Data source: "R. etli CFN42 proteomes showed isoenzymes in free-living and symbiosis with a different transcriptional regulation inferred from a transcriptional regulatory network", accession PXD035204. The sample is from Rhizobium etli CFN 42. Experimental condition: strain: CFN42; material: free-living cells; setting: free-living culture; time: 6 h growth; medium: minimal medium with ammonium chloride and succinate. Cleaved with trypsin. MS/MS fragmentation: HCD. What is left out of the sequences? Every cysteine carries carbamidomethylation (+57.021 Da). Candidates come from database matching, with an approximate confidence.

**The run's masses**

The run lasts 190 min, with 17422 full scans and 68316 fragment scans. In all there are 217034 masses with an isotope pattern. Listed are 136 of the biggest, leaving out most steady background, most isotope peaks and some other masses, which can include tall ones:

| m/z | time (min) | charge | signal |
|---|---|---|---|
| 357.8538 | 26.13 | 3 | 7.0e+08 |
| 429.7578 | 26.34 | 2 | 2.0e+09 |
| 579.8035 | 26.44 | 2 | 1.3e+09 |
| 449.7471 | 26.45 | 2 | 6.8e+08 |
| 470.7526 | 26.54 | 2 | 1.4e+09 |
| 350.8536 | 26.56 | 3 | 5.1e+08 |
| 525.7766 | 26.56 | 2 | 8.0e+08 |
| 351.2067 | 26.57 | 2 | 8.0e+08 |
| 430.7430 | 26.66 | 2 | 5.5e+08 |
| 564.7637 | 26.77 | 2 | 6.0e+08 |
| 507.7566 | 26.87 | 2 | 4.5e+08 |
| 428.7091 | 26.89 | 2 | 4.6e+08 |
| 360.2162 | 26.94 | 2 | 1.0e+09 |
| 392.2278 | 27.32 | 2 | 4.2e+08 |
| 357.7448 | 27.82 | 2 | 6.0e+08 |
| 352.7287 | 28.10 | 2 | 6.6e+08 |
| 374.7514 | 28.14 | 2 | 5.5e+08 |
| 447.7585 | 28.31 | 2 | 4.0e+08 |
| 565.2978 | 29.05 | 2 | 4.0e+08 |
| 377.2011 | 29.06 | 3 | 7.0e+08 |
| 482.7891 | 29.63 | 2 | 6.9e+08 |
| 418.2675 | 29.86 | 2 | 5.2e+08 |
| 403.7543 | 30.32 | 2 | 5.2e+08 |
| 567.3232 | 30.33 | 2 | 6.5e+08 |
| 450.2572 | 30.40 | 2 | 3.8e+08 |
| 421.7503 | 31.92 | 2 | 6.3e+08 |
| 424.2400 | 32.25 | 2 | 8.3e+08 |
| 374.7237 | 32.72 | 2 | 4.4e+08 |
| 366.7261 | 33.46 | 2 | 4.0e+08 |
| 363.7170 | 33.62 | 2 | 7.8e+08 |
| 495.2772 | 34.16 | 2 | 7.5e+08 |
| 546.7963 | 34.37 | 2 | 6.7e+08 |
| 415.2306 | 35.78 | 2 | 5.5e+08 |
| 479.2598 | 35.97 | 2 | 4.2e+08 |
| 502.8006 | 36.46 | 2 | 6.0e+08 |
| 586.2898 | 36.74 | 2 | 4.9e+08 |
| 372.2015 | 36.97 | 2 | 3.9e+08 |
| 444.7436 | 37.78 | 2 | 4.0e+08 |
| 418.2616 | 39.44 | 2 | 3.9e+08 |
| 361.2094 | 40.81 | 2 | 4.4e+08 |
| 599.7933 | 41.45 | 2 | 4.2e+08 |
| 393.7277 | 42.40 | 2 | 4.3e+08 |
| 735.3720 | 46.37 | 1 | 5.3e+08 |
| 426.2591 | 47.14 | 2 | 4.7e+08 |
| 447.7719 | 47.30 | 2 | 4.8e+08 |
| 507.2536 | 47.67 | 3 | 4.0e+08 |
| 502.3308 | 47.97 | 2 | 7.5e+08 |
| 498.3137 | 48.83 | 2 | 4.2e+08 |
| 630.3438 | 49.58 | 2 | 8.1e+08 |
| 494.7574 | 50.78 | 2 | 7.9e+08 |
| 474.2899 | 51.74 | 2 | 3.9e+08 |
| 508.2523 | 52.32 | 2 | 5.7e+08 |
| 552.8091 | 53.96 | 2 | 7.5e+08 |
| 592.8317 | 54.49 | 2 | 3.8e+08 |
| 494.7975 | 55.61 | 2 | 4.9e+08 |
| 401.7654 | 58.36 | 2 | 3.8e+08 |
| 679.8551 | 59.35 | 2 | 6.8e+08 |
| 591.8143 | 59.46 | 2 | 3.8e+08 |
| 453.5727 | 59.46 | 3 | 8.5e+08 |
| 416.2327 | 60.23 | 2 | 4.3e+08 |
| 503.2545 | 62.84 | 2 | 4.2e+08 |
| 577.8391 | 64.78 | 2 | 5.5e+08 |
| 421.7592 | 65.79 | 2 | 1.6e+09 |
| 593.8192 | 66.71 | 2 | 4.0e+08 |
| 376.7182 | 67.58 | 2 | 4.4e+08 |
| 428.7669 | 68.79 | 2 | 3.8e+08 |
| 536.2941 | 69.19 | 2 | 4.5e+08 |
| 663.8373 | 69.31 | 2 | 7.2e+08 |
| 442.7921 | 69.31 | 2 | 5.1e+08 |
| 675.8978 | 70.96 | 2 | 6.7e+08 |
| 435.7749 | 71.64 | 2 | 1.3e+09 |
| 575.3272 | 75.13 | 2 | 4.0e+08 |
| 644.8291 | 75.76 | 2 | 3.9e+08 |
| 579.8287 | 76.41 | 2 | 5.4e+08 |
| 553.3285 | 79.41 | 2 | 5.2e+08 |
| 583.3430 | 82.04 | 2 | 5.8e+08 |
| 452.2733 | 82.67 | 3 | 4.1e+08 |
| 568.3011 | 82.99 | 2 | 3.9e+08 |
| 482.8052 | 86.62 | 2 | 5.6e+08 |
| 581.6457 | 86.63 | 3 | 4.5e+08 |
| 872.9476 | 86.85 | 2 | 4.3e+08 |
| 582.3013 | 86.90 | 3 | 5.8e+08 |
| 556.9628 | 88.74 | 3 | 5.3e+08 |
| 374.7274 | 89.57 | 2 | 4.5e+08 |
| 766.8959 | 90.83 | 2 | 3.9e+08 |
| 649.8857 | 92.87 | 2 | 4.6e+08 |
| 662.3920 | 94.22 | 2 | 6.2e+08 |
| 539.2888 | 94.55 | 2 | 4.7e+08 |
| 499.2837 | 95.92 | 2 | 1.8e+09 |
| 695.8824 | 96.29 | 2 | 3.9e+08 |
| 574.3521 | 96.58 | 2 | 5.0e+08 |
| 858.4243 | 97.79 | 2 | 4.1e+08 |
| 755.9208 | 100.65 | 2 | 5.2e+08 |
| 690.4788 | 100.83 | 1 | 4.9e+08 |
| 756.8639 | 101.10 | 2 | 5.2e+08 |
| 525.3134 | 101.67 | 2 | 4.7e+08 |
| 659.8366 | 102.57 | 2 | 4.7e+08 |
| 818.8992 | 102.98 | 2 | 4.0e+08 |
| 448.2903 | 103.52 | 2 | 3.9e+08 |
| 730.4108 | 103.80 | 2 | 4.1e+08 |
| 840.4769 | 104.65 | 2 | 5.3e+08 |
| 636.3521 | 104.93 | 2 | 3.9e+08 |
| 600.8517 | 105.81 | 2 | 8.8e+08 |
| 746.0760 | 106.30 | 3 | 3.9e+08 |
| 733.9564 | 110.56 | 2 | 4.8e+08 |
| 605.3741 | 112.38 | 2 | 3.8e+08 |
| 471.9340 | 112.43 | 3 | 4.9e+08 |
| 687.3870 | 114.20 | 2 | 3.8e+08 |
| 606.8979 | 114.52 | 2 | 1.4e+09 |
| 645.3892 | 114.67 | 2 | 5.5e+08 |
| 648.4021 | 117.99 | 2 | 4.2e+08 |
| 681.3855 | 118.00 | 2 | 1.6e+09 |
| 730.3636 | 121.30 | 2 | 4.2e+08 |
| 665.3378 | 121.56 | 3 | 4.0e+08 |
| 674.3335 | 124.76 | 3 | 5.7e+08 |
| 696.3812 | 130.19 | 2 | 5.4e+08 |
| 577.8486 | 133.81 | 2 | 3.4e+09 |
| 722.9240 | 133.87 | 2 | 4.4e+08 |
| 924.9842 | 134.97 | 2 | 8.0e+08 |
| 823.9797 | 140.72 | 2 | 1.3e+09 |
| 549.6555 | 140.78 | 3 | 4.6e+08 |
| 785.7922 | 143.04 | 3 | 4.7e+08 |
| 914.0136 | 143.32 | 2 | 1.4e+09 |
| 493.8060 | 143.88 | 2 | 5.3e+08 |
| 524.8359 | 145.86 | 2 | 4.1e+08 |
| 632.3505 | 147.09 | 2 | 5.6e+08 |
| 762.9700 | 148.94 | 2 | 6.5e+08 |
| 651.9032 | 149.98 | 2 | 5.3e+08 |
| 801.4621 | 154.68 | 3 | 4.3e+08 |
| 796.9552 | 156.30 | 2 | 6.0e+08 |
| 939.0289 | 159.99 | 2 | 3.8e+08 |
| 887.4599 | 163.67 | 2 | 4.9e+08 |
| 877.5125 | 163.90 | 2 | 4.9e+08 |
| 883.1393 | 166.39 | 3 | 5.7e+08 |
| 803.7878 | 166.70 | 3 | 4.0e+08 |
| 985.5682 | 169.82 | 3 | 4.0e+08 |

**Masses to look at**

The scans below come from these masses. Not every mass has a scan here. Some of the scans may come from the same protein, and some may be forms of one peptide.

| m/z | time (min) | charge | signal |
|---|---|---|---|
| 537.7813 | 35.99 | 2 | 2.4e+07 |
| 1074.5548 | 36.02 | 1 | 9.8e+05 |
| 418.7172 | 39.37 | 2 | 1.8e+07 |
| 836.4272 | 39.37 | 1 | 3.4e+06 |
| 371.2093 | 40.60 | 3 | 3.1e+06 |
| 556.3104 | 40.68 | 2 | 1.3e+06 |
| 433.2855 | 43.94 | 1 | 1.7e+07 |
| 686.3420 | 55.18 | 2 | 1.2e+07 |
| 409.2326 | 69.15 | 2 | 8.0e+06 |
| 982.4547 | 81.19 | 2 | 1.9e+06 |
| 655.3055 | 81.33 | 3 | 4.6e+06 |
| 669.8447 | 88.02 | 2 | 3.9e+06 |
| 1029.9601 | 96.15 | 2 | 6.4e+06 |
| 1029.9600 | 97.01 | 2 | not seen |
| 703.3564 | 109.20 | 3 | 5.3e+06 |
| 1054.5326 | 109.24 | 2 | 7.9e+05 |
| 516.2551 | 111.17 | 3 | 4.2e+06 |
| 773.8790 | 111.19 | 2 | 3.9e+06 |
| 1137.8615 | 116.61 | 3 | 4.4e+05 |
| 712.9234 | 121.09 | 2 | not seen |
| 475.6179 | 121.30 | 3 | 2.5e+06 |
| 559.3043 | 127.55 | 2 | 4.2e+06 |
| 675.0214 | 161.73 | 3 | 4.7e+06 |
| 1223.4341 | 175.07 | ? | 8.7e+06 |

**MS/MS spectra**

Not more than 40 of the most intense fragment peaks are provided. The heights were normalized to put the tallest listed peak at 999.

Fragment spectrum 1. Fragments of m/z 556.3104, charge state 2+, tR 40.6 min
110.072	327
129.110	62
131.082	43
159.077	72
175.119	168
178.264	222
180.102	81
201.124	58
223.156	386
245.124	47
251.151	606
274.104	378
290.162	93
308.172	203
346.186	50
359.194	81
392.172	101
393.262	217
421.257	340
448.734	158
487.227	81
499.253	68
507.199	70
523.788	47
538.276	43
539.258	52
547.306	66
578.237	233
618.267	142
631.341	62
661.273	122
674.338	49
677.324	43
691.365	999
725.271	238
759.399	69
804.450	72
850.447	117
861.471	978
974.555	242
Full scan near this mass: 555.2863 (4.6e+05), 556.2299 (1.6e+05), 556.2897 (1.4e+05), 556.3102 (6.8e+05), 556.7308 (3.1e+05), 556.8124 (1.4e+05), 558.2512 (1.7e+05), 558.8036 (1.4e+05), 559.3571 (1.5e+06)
Annotation: {"691.365": "y7", "861.471": "y9", "251.151": "b2", "223.156": "a2", "421.257": "b4", "110.072": "Imm-H", "974.555": "y10", "393.262": "a4", "308.172": "b3", "175.119": "y1", "290.162": "b3-H2O", "804.450": "y8", "547.306": "parent-H2O(2+)", "346.186": "y7(2+)", "674.338": "y7-NH3"}
Match: HLGIPAGPHGR
Estimated confidence: confident
Protein: Phosphopentomutase (deoB, Q2KDR4)
Further peaks fit a co-eluting peptide: TGDIM(+15.99)ADGCR (2+), giving b2 159.077, b3 274.104, y3 392.172, y4 507.199, y5 578.237, y6 725.271

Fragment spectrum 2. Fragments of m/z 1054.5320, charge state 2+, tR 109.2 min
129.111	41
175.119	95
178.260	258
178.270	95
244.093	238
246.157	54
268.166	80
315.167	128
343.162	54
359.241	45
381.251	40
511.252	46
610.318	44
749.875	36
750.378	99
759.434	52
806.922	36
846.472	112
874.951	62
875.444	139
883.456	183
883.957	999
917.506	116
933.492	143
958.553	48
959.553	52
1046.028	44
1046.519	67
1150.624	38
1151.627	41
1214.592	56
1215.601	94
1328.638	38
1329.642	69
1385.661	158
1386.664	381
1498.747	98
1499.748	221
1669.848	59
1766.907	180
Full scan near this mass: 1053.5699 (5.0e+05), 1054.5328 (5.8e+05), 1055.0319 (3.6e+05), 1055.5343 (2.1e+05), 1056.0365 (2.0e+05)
Annotation: {"244.093": "b3", "883.456": "y17(2+)", "1385.661": "y13", "315.167": "a4", "917.506": "y9", "846.472": "y8", "1498.747": "y14", "175.119": "y1", "268.166": "internal PGI", "874.951": "y17-NH3(2+)", "1214.592": "y11", "246.157": "y2", "343.162": "b4", "759.434": "y7", "359.241": "y3", "610.318": "b7", "1046.028": "parent-NH3(2+)", "381.251": "internal PGIL", "1328.638": "y12", "749.875": "y14(2+)"}
Match: AGDVPGILGNCHASGTEIIAR
Estimated confidence: confident
Protein: Phosphopentomutase (deoB, Q2KDR4)

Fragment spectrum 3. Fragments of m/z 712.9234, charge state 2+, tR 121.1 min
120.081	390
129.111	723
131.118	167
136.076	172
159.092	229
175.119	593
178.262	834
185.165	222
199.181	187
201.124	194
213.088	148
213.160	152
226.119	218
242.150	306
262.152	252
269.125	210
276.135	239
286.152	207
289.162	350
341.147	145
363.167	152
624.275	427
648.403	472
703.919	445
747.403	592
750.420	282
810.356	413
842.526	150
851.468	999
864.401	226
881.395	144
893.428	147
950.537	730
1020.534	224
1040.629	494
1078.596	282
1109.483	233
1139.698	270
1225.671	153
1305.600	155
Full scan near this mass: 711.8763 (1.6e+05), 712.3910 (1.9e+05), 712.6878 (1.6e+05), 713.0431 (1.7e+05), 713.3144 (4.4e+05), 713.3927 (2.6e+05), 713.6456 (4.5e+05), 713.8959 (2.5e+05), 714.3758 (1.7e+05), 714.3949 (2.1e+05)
Annotation: {"175.119": "y1", "1040.629": "y10", "648.403": "y12(2+)", "703.919": "parent-H2O(2+)", "120.081": "Imm-F", "1139.698": "y11", "276.135": "internal AFG", "269.125": "b2-NH3", "286.152": "b2"}
Match: ERVPIIAFGPGIR
Estimated confidence: fairly confident
Protein: Phosphopentomutase (deoB, Q2KDR4)

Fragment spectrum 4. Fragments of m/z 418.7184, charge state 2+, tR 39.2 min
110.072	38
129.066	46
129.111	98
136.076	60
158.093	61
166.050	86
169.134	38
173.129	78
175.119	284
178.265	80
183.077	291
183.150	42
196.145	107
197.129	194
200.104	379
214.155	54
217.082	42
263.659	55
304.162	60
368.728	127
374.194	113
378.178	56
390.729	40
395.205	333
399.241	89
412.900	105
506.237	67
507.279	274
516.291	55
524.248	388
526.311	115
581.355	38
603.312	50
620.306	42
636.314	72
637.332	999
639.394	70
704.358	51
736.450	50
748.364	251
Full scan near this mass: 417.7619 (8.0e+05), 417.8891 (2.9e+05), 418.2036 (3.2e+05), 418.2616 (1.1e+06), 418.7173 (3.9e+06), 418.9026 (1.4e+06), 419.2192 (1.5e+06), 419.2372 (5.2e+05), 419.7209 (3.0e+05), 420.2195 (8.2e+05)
Annotation: {"637.332": "y5", "524.248": "y4", "200.104": "b2", "395.205": "y3", "183.077": "b2-NH3", "175.119": "y1", "748.364": "y6-NH3", "374.194": "y6-H2O(2+)", "506.237": "y4-H2O", "158.093": "y1-NH3", "136.076": "Imm-Y", "378.178": "y3-NH3", "620.306": "y5-NH3"}
Match: AQLEGYR
Estimated confidence: fairly confident
Protein: Ribosomal RNA large subunit methyltransferase E (rlmE, Q2KC36)

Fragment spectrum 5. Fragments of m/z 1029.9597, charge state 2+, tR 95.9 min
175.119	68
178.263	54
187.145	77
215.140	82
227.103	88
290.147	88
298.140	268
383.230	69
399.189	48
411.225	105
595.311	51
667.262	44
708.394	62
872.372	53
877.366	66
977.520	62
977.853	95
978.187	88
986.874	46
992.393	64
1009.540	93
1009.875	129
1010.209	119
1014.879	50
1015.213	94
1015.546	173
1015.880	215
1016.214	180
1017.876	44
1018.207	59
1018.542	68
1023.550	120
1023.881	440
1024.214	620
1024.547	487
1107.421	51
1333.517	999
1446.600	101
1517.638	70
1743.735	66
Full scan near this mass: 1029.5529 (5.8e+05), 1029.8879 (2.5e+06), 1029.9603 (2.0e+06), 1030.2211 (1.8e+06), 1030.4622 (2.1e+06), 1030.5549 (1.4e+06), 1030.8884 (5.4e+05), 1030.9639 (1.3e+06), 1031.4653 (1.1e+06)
Annotation: {"1333.517": "y12", "298.140": "internal PEA", "411.225": "internal PEAL", "1446.600": "y13", "290.147": "y2", "215.140": "b2", "187.145": "a2", "1517.638": "y14", "175.119": "y1", "1743.735": "y16", "877.366": "y8", "992.393": "y9", "708.394": "b7-H2O", "872.372": "y16(2+)", "595.311": "b6-H2O", "1107.421": "y10", "399.189": "internal TPEA", "667.262": "y12(2+)"}
Match: TLTPEALPEDDENAGTDDR
Estimated confidence: confident
Protein: Hypothetical conserved protein (RHE_CH01819, Q2K974)

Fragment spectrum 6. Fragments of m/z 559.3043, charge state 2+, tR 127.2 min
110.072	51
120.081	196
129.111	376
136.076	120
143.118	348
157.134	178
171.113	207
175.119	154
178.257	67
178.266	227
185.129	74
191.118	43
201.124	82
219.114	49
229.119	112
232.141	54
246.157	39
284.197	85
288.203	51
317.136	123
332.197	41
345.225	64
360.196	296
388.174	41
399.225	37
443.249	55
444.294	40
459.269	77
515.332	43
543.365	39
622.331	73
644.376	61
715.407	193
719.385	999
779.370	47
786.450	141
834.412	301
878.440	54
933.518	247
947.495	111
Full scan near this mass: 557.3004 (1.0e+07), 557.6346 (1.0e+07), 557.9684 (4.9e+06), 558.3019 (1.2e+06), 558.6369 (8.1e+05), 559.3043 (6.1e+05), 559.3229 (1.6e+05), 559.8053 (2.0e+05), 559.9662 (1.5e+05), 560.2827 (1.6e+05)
Annotation: {"719.385": "y6", "143.118": "a2", "834.412": "y7", "360.196": "y6(2+)", "171.113": "b2", "175.119": "y1", "136.076": "Imm-Y", "229.119": "internal LD", "947.495": "y8", "284.197": "b3", "201.124": "internal LD-CO", "459.269": "y4", "622.331": "y5", "345.225": "y3", "232.141": "y2", "399.225": "b4"}
Match: GLLDPYNIGR
Estimated confidence: confident
Protein: Phosphopentomutase (deoB, Q2KDR4)

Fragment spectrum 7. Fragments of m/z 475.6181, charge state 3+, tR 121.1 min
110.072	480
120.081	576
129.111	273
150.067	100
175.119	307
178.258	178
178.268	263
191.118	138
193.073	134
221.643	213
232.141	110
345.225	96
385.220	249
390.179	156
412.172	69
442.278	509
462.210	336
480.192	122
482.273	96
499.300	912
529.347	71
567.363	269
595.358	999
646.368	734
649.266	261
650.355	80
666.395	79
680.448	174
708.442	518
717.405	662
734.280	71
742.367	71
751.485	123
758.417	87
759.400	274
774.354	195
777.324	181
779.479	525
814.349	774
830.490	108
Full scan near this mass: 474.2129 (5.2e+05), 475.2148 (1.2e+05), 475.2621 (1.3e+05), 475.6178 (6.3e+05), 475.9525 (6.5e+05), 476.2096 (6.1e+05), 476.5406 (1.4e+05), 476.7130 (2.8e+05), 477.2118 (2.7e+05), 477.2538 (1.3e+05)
Annotation: {"595.358": "b5", "499.300": "y5", "646.368": "y6", "717.405": "y7", "120.081": "Imm-F", "779.479": "b7", "708.442": "b6", "442.278": "y4", "175.119": "y1", "567.363": "a5", "385.220": "b3", "221.643": "y4(2+)", "680.448": "a6", "751.485": "a7", "830.490": "y8", "345.225": "y3", "482.273": "b4"}
Match: ERVPIIAFGPGIR
Estimated confidence: confident
Protein: Phosphopentomutase (deoB, Q2KDR4)

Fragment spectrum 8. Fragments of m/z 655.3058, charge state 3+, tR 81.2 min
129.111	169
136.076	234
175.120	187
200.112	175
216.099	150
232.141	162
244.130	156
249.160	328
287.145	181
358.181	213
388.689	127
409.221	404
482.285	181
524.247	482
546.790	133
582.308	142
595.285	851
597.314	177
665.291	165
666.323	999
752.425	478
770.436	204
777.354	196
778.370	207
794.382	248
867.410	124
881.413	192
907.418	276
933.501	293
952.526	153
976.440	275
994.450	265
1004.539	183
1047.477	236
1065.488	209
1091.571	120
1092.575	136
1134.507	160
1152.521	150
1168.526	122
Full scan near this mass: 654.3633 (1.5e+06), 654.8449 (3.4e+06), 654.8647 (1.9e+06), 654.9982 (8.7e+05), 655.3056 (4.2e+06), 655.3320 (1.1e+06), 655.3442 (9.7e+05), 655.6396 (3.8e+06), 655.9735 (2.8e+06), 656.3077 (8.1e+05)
Annotation: {"666.323": "y6", "595.285": "y5", "524.247": "y4", "409.221": "y3", "907.418": "b8-H2O", "994.450": "b9-H2O", "794.382": "y7", "1065.488": "b10-H2O", "778.370": "b7-H2O", "777.354": "y7-NH3", "881.413": "y8", "175.120": "y1", "665.291": "b6-H2O", "216.099": "internal SQ", "1152.521": "b11-H2O", "388.689": "y7-H2O(2+)", "867.410": "y16(2+)", "1168.526": "y11"}
Match: ETSEVHIESASQAADFSR
Estimated confidence: confident
Protein: Hypothetical conserved protein (RHE_CH01819, Q2K974)

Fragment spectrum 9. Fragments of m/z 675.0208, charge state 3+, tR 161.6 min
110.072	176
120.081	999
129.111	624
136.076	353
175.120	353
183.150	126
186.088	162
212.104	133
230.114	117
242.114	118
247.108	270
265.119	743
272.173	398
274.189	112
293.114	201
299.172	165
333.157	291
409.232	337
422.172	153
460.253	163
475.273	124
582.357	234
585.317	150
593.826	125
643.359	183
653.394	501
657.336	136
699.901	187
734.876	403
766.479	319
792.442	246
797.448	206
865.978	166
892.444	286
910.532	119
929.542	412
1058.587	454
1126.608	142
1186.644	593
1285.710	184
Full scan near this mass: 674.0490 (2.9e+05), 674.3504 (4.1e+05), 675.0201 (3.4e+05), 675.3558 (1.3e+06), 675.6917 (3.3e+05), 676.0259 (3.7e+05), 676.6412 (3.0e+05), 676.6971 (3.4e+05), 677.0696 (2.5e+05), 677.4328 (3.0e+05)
Annotation: {"734.876": "y13(2+)", "175.120": "y1", "797.448": "y7", "110.072": "Imm-H", "1126.608": "y10", "910.532": "y8", "242.114": "b3"}
Match: SGPLSLPNMSELGLMHIAR
Estimated confidence: fairly confident
Protein: Phosphopentomutase (deoB, Q2KDR4)

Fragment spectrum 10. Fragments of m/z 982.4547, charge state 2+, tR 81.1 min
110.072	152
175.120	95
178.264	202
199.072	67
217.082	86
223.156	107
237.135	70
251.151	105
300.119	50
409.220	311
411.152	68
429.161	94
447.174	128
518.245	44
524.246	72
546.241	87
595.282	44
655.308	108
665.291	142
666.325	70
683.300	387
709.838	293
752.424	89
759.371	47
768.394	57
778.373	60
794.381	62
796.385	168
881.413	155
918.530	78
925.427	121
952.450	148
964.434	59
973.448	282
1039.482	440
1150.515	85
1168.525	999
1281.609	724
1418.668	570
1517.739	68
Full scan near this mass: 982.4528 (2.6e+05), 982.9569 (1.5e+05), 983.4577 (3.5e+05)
Same neutral mass as scan 8, at another charge and at about the same time. Shared peaks include scan 8's y1, y3, y4, y5, y6, y7, y8 and y11.
Annotation: {"1168.525": "y11", "1281.609": "y12", "1418.668": "y13", "1039.482": "y10", "683.300": "b6", "409.220": "y3", "709.838": "y13(2+)", "973.448": "parent-H2O(2+)", "796.385": "b7", "881.413": "y8", "110.072": "Imm-H", "952.450": "y9", "665.291": "b6-H2O", "447.174": "b4", "925.427": "b8", "655.308": "a6", "223.156": "internal HI-CO", "251.151": "internal HI", "175.120": "y1", "429.161": "b4-H2O", "546.241": "b5", "217.082": "internal SE", "1150.515": "y11-H2O", "524.246": "y4", "666.325": "y6", "237.135": "internal VH", "1517.739": "y14", "199.072": "internal SE-H2O", "794.381": "y7", "778.373": "b7-H2O", "768.394": "a7", "300.119": "b3-H2O", "759.371": "y14(2+)", "518.245": "a5", "595.282": "y5"}
Match: ETSEVHIESASQAADFSR
Estimated confidence: confident
Protein: Hypothetical conserved protein (RHE_CH01819, Q2K974)

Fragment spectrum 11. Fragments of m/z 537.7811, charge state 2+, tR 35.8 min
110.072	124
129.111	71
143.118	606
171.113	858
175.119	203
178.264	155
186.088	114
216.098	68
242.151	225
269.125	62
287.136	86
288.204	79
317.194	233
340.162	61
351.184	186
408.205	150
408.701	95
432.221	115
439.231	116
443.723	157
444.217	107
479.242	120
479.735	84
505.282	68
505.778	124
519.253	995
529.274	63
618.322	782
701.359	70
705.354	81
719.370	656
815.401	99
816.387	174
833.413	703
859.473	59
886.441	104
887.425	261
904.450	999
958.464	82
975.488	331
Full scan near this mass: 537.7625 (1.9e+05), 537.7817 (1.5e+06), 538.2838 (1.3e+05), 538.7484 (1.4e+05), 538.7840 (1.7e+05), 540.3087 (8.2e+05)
Annotation: {"904.450": "y9", "519.253": "y5", "171.113": "b2", "618.322": "y6", "833.413": "y8", "719.370": "y7", "143.118": "a2", "975.488": "y10", "887.425": "y9-NH3", "317.194": "y3", "242.151": "b3", "175.119": "y1", "351.184": "y7-H2O(2+)", "816.387": "y8-NH3", "443.723": "y9-H2O(2+)", "408.205": "y8-H2O(2+)", "479.242": "y10-H2O(2+)", "439.231": "b5-H2O", "432.221": "y4", "186.088": "internal AN", "444.217": "y9-NH3(2+)", "886.441": "y9-H2O", "815.401": "y8-H2O", "408.701": "y8-NH3(2+)", "287.136": "internal ANT", "479.735": "y10-NH3(2+)", "958.464": "y10-NH3", "701.359": "y7-H2O", "216.098": "internal NT", "269.125": "internal ANT-H2O"}
Match: VAANTVSDAAR
Estimated confidence: confident
Protein: Hypothetical conserved protein (RHE_CH01819, Q2K974)

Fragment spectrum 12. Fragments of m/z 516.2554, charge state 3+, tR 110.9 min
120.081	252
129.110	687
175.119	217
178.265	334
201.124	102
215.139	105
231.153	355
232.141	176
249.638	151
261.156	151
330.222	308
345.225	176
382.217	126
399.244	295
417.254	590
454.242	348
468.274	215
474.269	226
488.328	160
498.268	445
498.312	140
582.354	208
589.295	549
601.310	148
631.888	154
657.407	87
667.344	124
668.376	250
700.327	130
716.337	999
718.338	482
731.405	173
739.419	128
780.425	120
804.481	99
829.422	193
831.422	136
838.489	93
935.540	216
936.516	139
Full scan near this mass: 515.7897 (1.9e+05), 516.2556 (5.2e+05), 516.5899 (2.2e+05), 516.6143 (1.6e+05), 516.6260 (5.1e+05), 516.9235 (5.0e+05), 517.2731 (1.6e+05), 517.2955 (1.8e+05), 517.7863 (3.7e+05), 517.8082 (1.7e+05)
Annotation: {"716.337": "b6", "589.295": "y5", "718.338": "y6", "454.242": "b4", "120.081": "Imm-F", "474.269": "y4", "175.119": "y1", "829.422": "b7", "345.225": "y3", "232.141": "y2", "601.310": "b5", "831.422": "y7", "700.327": "y6-H2O"}
Match: REPAFDLEDELGR
Estimated confidence: confident
Protein: Hypothetical conserved protein (RHE_CH01819, Q2K974)

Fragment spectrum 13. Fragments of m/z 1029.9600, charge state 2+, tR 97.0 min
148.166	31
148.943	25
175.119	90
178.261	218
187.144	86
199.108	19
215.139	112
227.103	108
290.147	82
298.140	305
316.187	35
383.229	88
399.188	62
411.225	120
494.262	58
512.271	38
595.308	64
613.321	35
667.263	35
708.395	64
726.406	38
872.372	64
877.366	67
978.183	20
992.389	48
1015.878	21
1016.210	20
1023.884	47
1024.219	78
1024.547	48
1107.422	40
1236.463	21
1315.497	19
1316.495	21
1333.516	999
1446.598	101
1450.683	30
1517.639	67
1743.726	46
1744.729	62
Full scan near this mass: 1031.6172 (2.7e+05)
The same precursor as scan 5. The peaks in common include scan 5's y9, y10, y12, y12(2+), y13, y14, y16 and y16(2+).
Annotation: {"1333.516": "y12", "298.140": "internal PEA", "411.225": "internal PEAL", "215.139": "b2", "227.103": "internal PE", "1446.598": "y13", "175.119": "y1", "187.144": "a2", "290.147": "y2", "877.366": "y8", "1517.639": "y14", "872.372": "y16(2+)", "708.395": "b7-H2O", "595.308": "b6-H2O", "399.188": "internal TPEA", "1744.729": "y16+i", "992.389": "y9", "1743.726": "y16", "1107.422": "y10", "726.406": "b7", "613.321": "b6", "316.187": "b3", "667.263": "y12(2+)", "1236.463": "y11", "1316.495": "y12-NH3", "199.108": "internal TP", "1315.497": "y12-H2O"}
Match: TLTPEALPEDDENAGTDDR
Estimated confidence: confident
Protein: Hypothetical conserved protein (RHE_CH01819, Q2K974)

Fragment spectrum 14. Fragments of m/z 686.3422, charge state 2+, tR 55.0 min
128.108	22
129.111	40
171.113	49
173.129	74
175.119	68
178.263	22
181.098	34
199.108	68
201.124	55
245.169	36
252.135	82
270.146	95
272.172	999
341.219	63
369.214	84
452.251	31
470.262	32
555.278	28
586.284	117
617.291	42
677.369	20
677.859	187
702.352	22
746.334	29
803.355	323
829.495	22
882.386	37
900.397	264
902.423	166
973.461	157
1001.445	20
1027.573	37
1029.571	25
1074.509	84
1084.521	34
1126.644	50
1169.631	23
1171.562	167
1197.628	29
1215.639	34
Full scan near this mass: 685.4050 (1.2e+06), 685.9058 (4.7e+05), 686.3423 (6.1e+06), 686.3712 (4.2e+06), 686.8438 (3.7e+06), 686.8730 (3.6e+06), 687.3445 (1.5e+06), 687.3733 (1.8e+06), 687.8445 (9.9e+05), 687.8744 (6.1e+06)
Annotation: {"272.172": "y2", "803.355": "y7", "1171.562": "y11", "902.423": "y8", "973.461": "y9", "586.284": "y11(2+)", "270.146": "internal PTA", "1074.509": "y10", "369.214": "internal PTAV", "252.135": "internal PTA-H2O", "173.129": "a2", "175.119": "y1", "199.108": "internal TP", "201.124": "b2", "171.113": "internal AV", "617.291": "y5", "181.098": "internal TP-H2O", "470.262": "b5", "452.251": "b5-H2O", "746.334": "y6", "555.278": "internal PTAVGE"}
Match: VTPTAVGETEDPR
Estimated confidence: confident
Protein: Hypothetical conserved protein (RHE_CH01819, Q2K974)
Further peaks fit a co-eluting peptide: RGEAELTAQGALR (2+), giving y8 829.495, y10 1029.571, b12 1197.628, y12 1215.639

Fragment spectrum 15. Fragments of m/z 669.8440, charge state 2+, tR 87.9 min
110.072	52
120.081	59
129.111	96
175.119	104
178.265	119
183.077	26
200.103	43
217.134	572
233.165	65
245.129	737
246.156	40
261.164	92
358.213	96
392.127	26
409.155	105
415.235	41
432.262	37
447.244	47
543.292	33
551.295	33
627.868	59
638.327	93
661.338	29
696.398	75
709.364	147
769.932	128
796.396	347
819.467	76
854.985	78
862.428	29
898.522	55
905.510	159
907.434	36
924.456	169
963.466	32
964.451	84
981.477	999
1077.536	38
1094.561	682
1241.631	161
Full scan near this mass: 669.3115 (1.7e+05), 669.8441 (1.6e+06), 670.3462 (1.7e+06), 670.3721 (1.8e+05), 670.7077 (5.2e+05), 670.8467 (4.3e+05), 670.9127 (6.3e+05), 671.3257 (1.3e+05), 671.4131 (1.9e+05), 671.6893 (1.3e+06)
Annotation: {"981.477": "y9", "245.129": "b2", "1094.561": "y10", "217.134": "a2", "796.396": "y7", "924.456": "y8", "1241.631": "y11", "709.364": "y6", "175.119": "y1", "358.213": "b3", "638.327": "y5", "964.451": "y9-NH3", "120.081": "Imm-F", "415.235": "b4", "1077.536": "y10-NH3", "907.434": "y8-NH3", "543.292": "b5", "551.295": "y4", "963.466": "y9-H2O", "661.338": "parent-NH3(2+)"}
Match: PFIGQSASTFQR
Estimated confidence: confident
Protein: Phosphopentomutase (deoB, Q2KDR4)

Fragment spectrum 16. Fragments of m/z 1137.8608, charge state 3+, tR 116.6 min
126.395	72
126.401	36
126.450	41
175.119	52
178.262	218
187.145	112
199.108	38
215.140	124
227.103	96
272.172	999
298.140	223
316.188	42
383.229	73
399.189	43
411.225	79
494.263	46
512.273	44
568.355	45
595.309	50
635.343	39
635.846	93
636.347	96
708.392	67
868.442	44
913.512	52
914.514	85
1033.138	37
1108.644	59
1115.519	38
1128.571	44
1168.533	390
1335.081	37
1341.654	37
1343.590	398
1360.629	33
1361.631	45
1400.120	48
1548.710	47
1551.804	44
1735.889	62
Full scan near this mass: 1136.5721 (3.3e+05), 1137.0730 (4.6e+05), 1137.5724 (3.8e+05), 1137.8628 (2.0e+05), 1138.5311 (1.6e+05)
Against scan 13, the neutral mass is about 1352.66 Da heavier. Shared peaks include scan 13's b2, b3 and y1. Moved by the same mass, divided by the ion's charge: scan 13's y12(2+) to 1343.590 (y25(2+) here), y16(2+) to 1548.710 (y29(2+) here).
Annotation: {"272.172": "y2", "1343.590": "y25(2+)", "298.140": "internal PEA", "215.140": "b2", "187.145": "a2", "227.103": "internal PE", "411.225": "internal PEAL", "708.392": "b7-H2O", "175.119": "y1", "595.309": "b6-H2O", "1548.710": "y29(2+)", "399.189": "internal TPEA", "316.188": "b3", "199.108": "internal TP", "1115.519": "y21(2+)", "1335.081": "y25-NH3(2+)"}
Match: TLTPEALPEDDENAGTDDRVTPTAVGETEDPR
Estimated confidence: tentative
Protein: Hypothetical conserved protein (RHE_CH01819, Q2K974), if the peptide is right

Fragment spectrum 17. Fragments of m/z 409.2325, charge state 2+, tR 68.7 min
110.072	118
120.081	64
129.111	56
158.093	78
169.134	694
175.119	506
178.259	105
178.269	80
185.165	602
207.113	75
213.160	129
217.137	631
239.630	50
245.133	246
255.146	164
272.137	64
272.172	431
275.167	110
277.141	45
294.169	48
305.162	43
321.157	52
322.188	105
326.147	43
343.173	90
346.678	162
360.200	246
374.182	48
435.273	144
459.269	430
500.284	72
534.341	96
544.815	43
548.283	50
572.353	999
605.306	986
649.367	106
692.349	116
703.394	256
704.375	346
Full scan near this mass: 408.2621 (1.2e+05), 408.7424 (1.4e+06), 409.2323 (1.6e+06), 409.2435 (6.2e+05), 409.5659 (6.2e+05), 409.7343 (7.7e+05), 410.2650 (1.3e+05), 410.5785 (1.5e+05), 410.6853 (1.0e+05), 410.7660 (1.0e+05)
Annotation: {"605.306": "y5", "185.165": "a2", "175.119": "y1", "272.172": "y2", "704.375": "y6", "255.146": "y2-NH3", "213.160": "b2", "158.093": "y1-NH3", "120.081": "Imm-F", "548.283": "y4"}
Match: IVGFEPR
Estimated confidence: confident
Protein: Hypothetical conserved protein (RHE_CH01819, Q2K974)

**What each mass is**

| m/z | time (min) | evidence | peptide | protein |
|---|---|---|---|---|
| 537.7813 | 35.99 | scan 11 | VAANTVSDAAR | Hypothetical conserved protein (Q2K974) |
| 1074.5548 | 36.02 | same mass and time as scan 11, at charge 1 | VAANTVSDAAR | Hypothetical conserved protein (Q2K974) |
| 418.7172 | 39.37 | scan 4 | AQLEGYR | rlmE |
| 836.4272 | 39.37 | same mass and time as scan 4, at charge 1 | AQLEGYR | rlmE |
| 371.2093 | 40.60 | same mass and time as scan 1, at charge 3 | HLGIPAGPHGR | deoB |
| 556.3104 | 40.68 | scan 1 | HLGIPAGPHGR | deoB |
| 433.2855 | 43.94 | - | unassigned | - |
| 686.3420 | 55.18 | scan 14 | VTPTAVGETEDPR | Hypothetical conserved protein (Q2K974) |
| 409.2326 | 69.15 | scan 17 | IVGFEPR | Hypothetical conserved protein (Q2K974) |
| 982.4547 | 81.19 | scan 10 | ETSEVHIESASQAADFSR | Hypothetical conserved protein (Q2K974) |
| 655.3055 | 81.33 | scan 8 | ETSEVHIESASQAADFSR | Hypothetical conserved protein (Q2K974) |
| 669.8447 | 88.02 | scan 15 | PFIGQSASTFQR | deoB |
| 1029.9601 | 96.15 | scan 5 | TLTPEALPEDDENAGTDDR | Hypothetical conserved protein (Q2K974) |
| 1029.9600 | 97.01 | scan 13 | TLTPEALPEDDENAGTDDR | Hypothetical conserved protein (Q2K974) |
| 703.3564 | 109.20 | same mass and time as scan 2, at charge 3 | AGDVPGILGNCHASGTEIIAR | deoB |
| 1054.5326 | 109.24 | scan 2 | AGDVPGILGNCHASGTEIIAR | deoB |
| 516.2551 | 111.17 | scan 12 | REPAFDLEDELGR | Hypothetical conserved protein (Q2K974) |
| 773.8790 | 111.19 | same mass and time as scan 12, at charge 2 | REPAFDLEDELGR | Hypothetical conserved protein (Q2K974) |
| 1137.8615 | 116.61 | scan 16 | TLTPEALPEDDENAGTDDRVTPTAVGETEDPR (uncertain) | Hypothetical conserved protein (Q2K974), if the peptide is right |
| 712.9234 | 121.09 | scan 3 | ERVPIIAFGPGIR | deoB |
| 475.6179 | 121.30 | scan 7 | ERVPIIAFGPGIR | deoB |
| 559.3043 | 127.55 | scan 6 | GLLDPYNIGR | deoB |
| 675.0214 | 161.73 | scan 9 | SGPLSLPNMSELGLMHIAR | deoB |
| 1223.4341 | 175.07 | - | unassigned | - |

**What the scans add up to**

- Scans 1, 2, 3, 6, 7, 9 and 15: 6 peptides of Phosphopentomutase (deoB, Q2KDR4). These scans cover residues 50-68, 137-157, 201-210, 215-226, 361-373 and 393-403 of its 406 residues.
- Scans 5, 8, 10, 11, 12, 13, 14 and 17: 6 peptides of Hypothetical conserved protein (RHE_CH01819, Q2K974). These scans cover residues 29-59, 638-655 and 756-787 of its 1063 residues. Scan 16 may belong here too.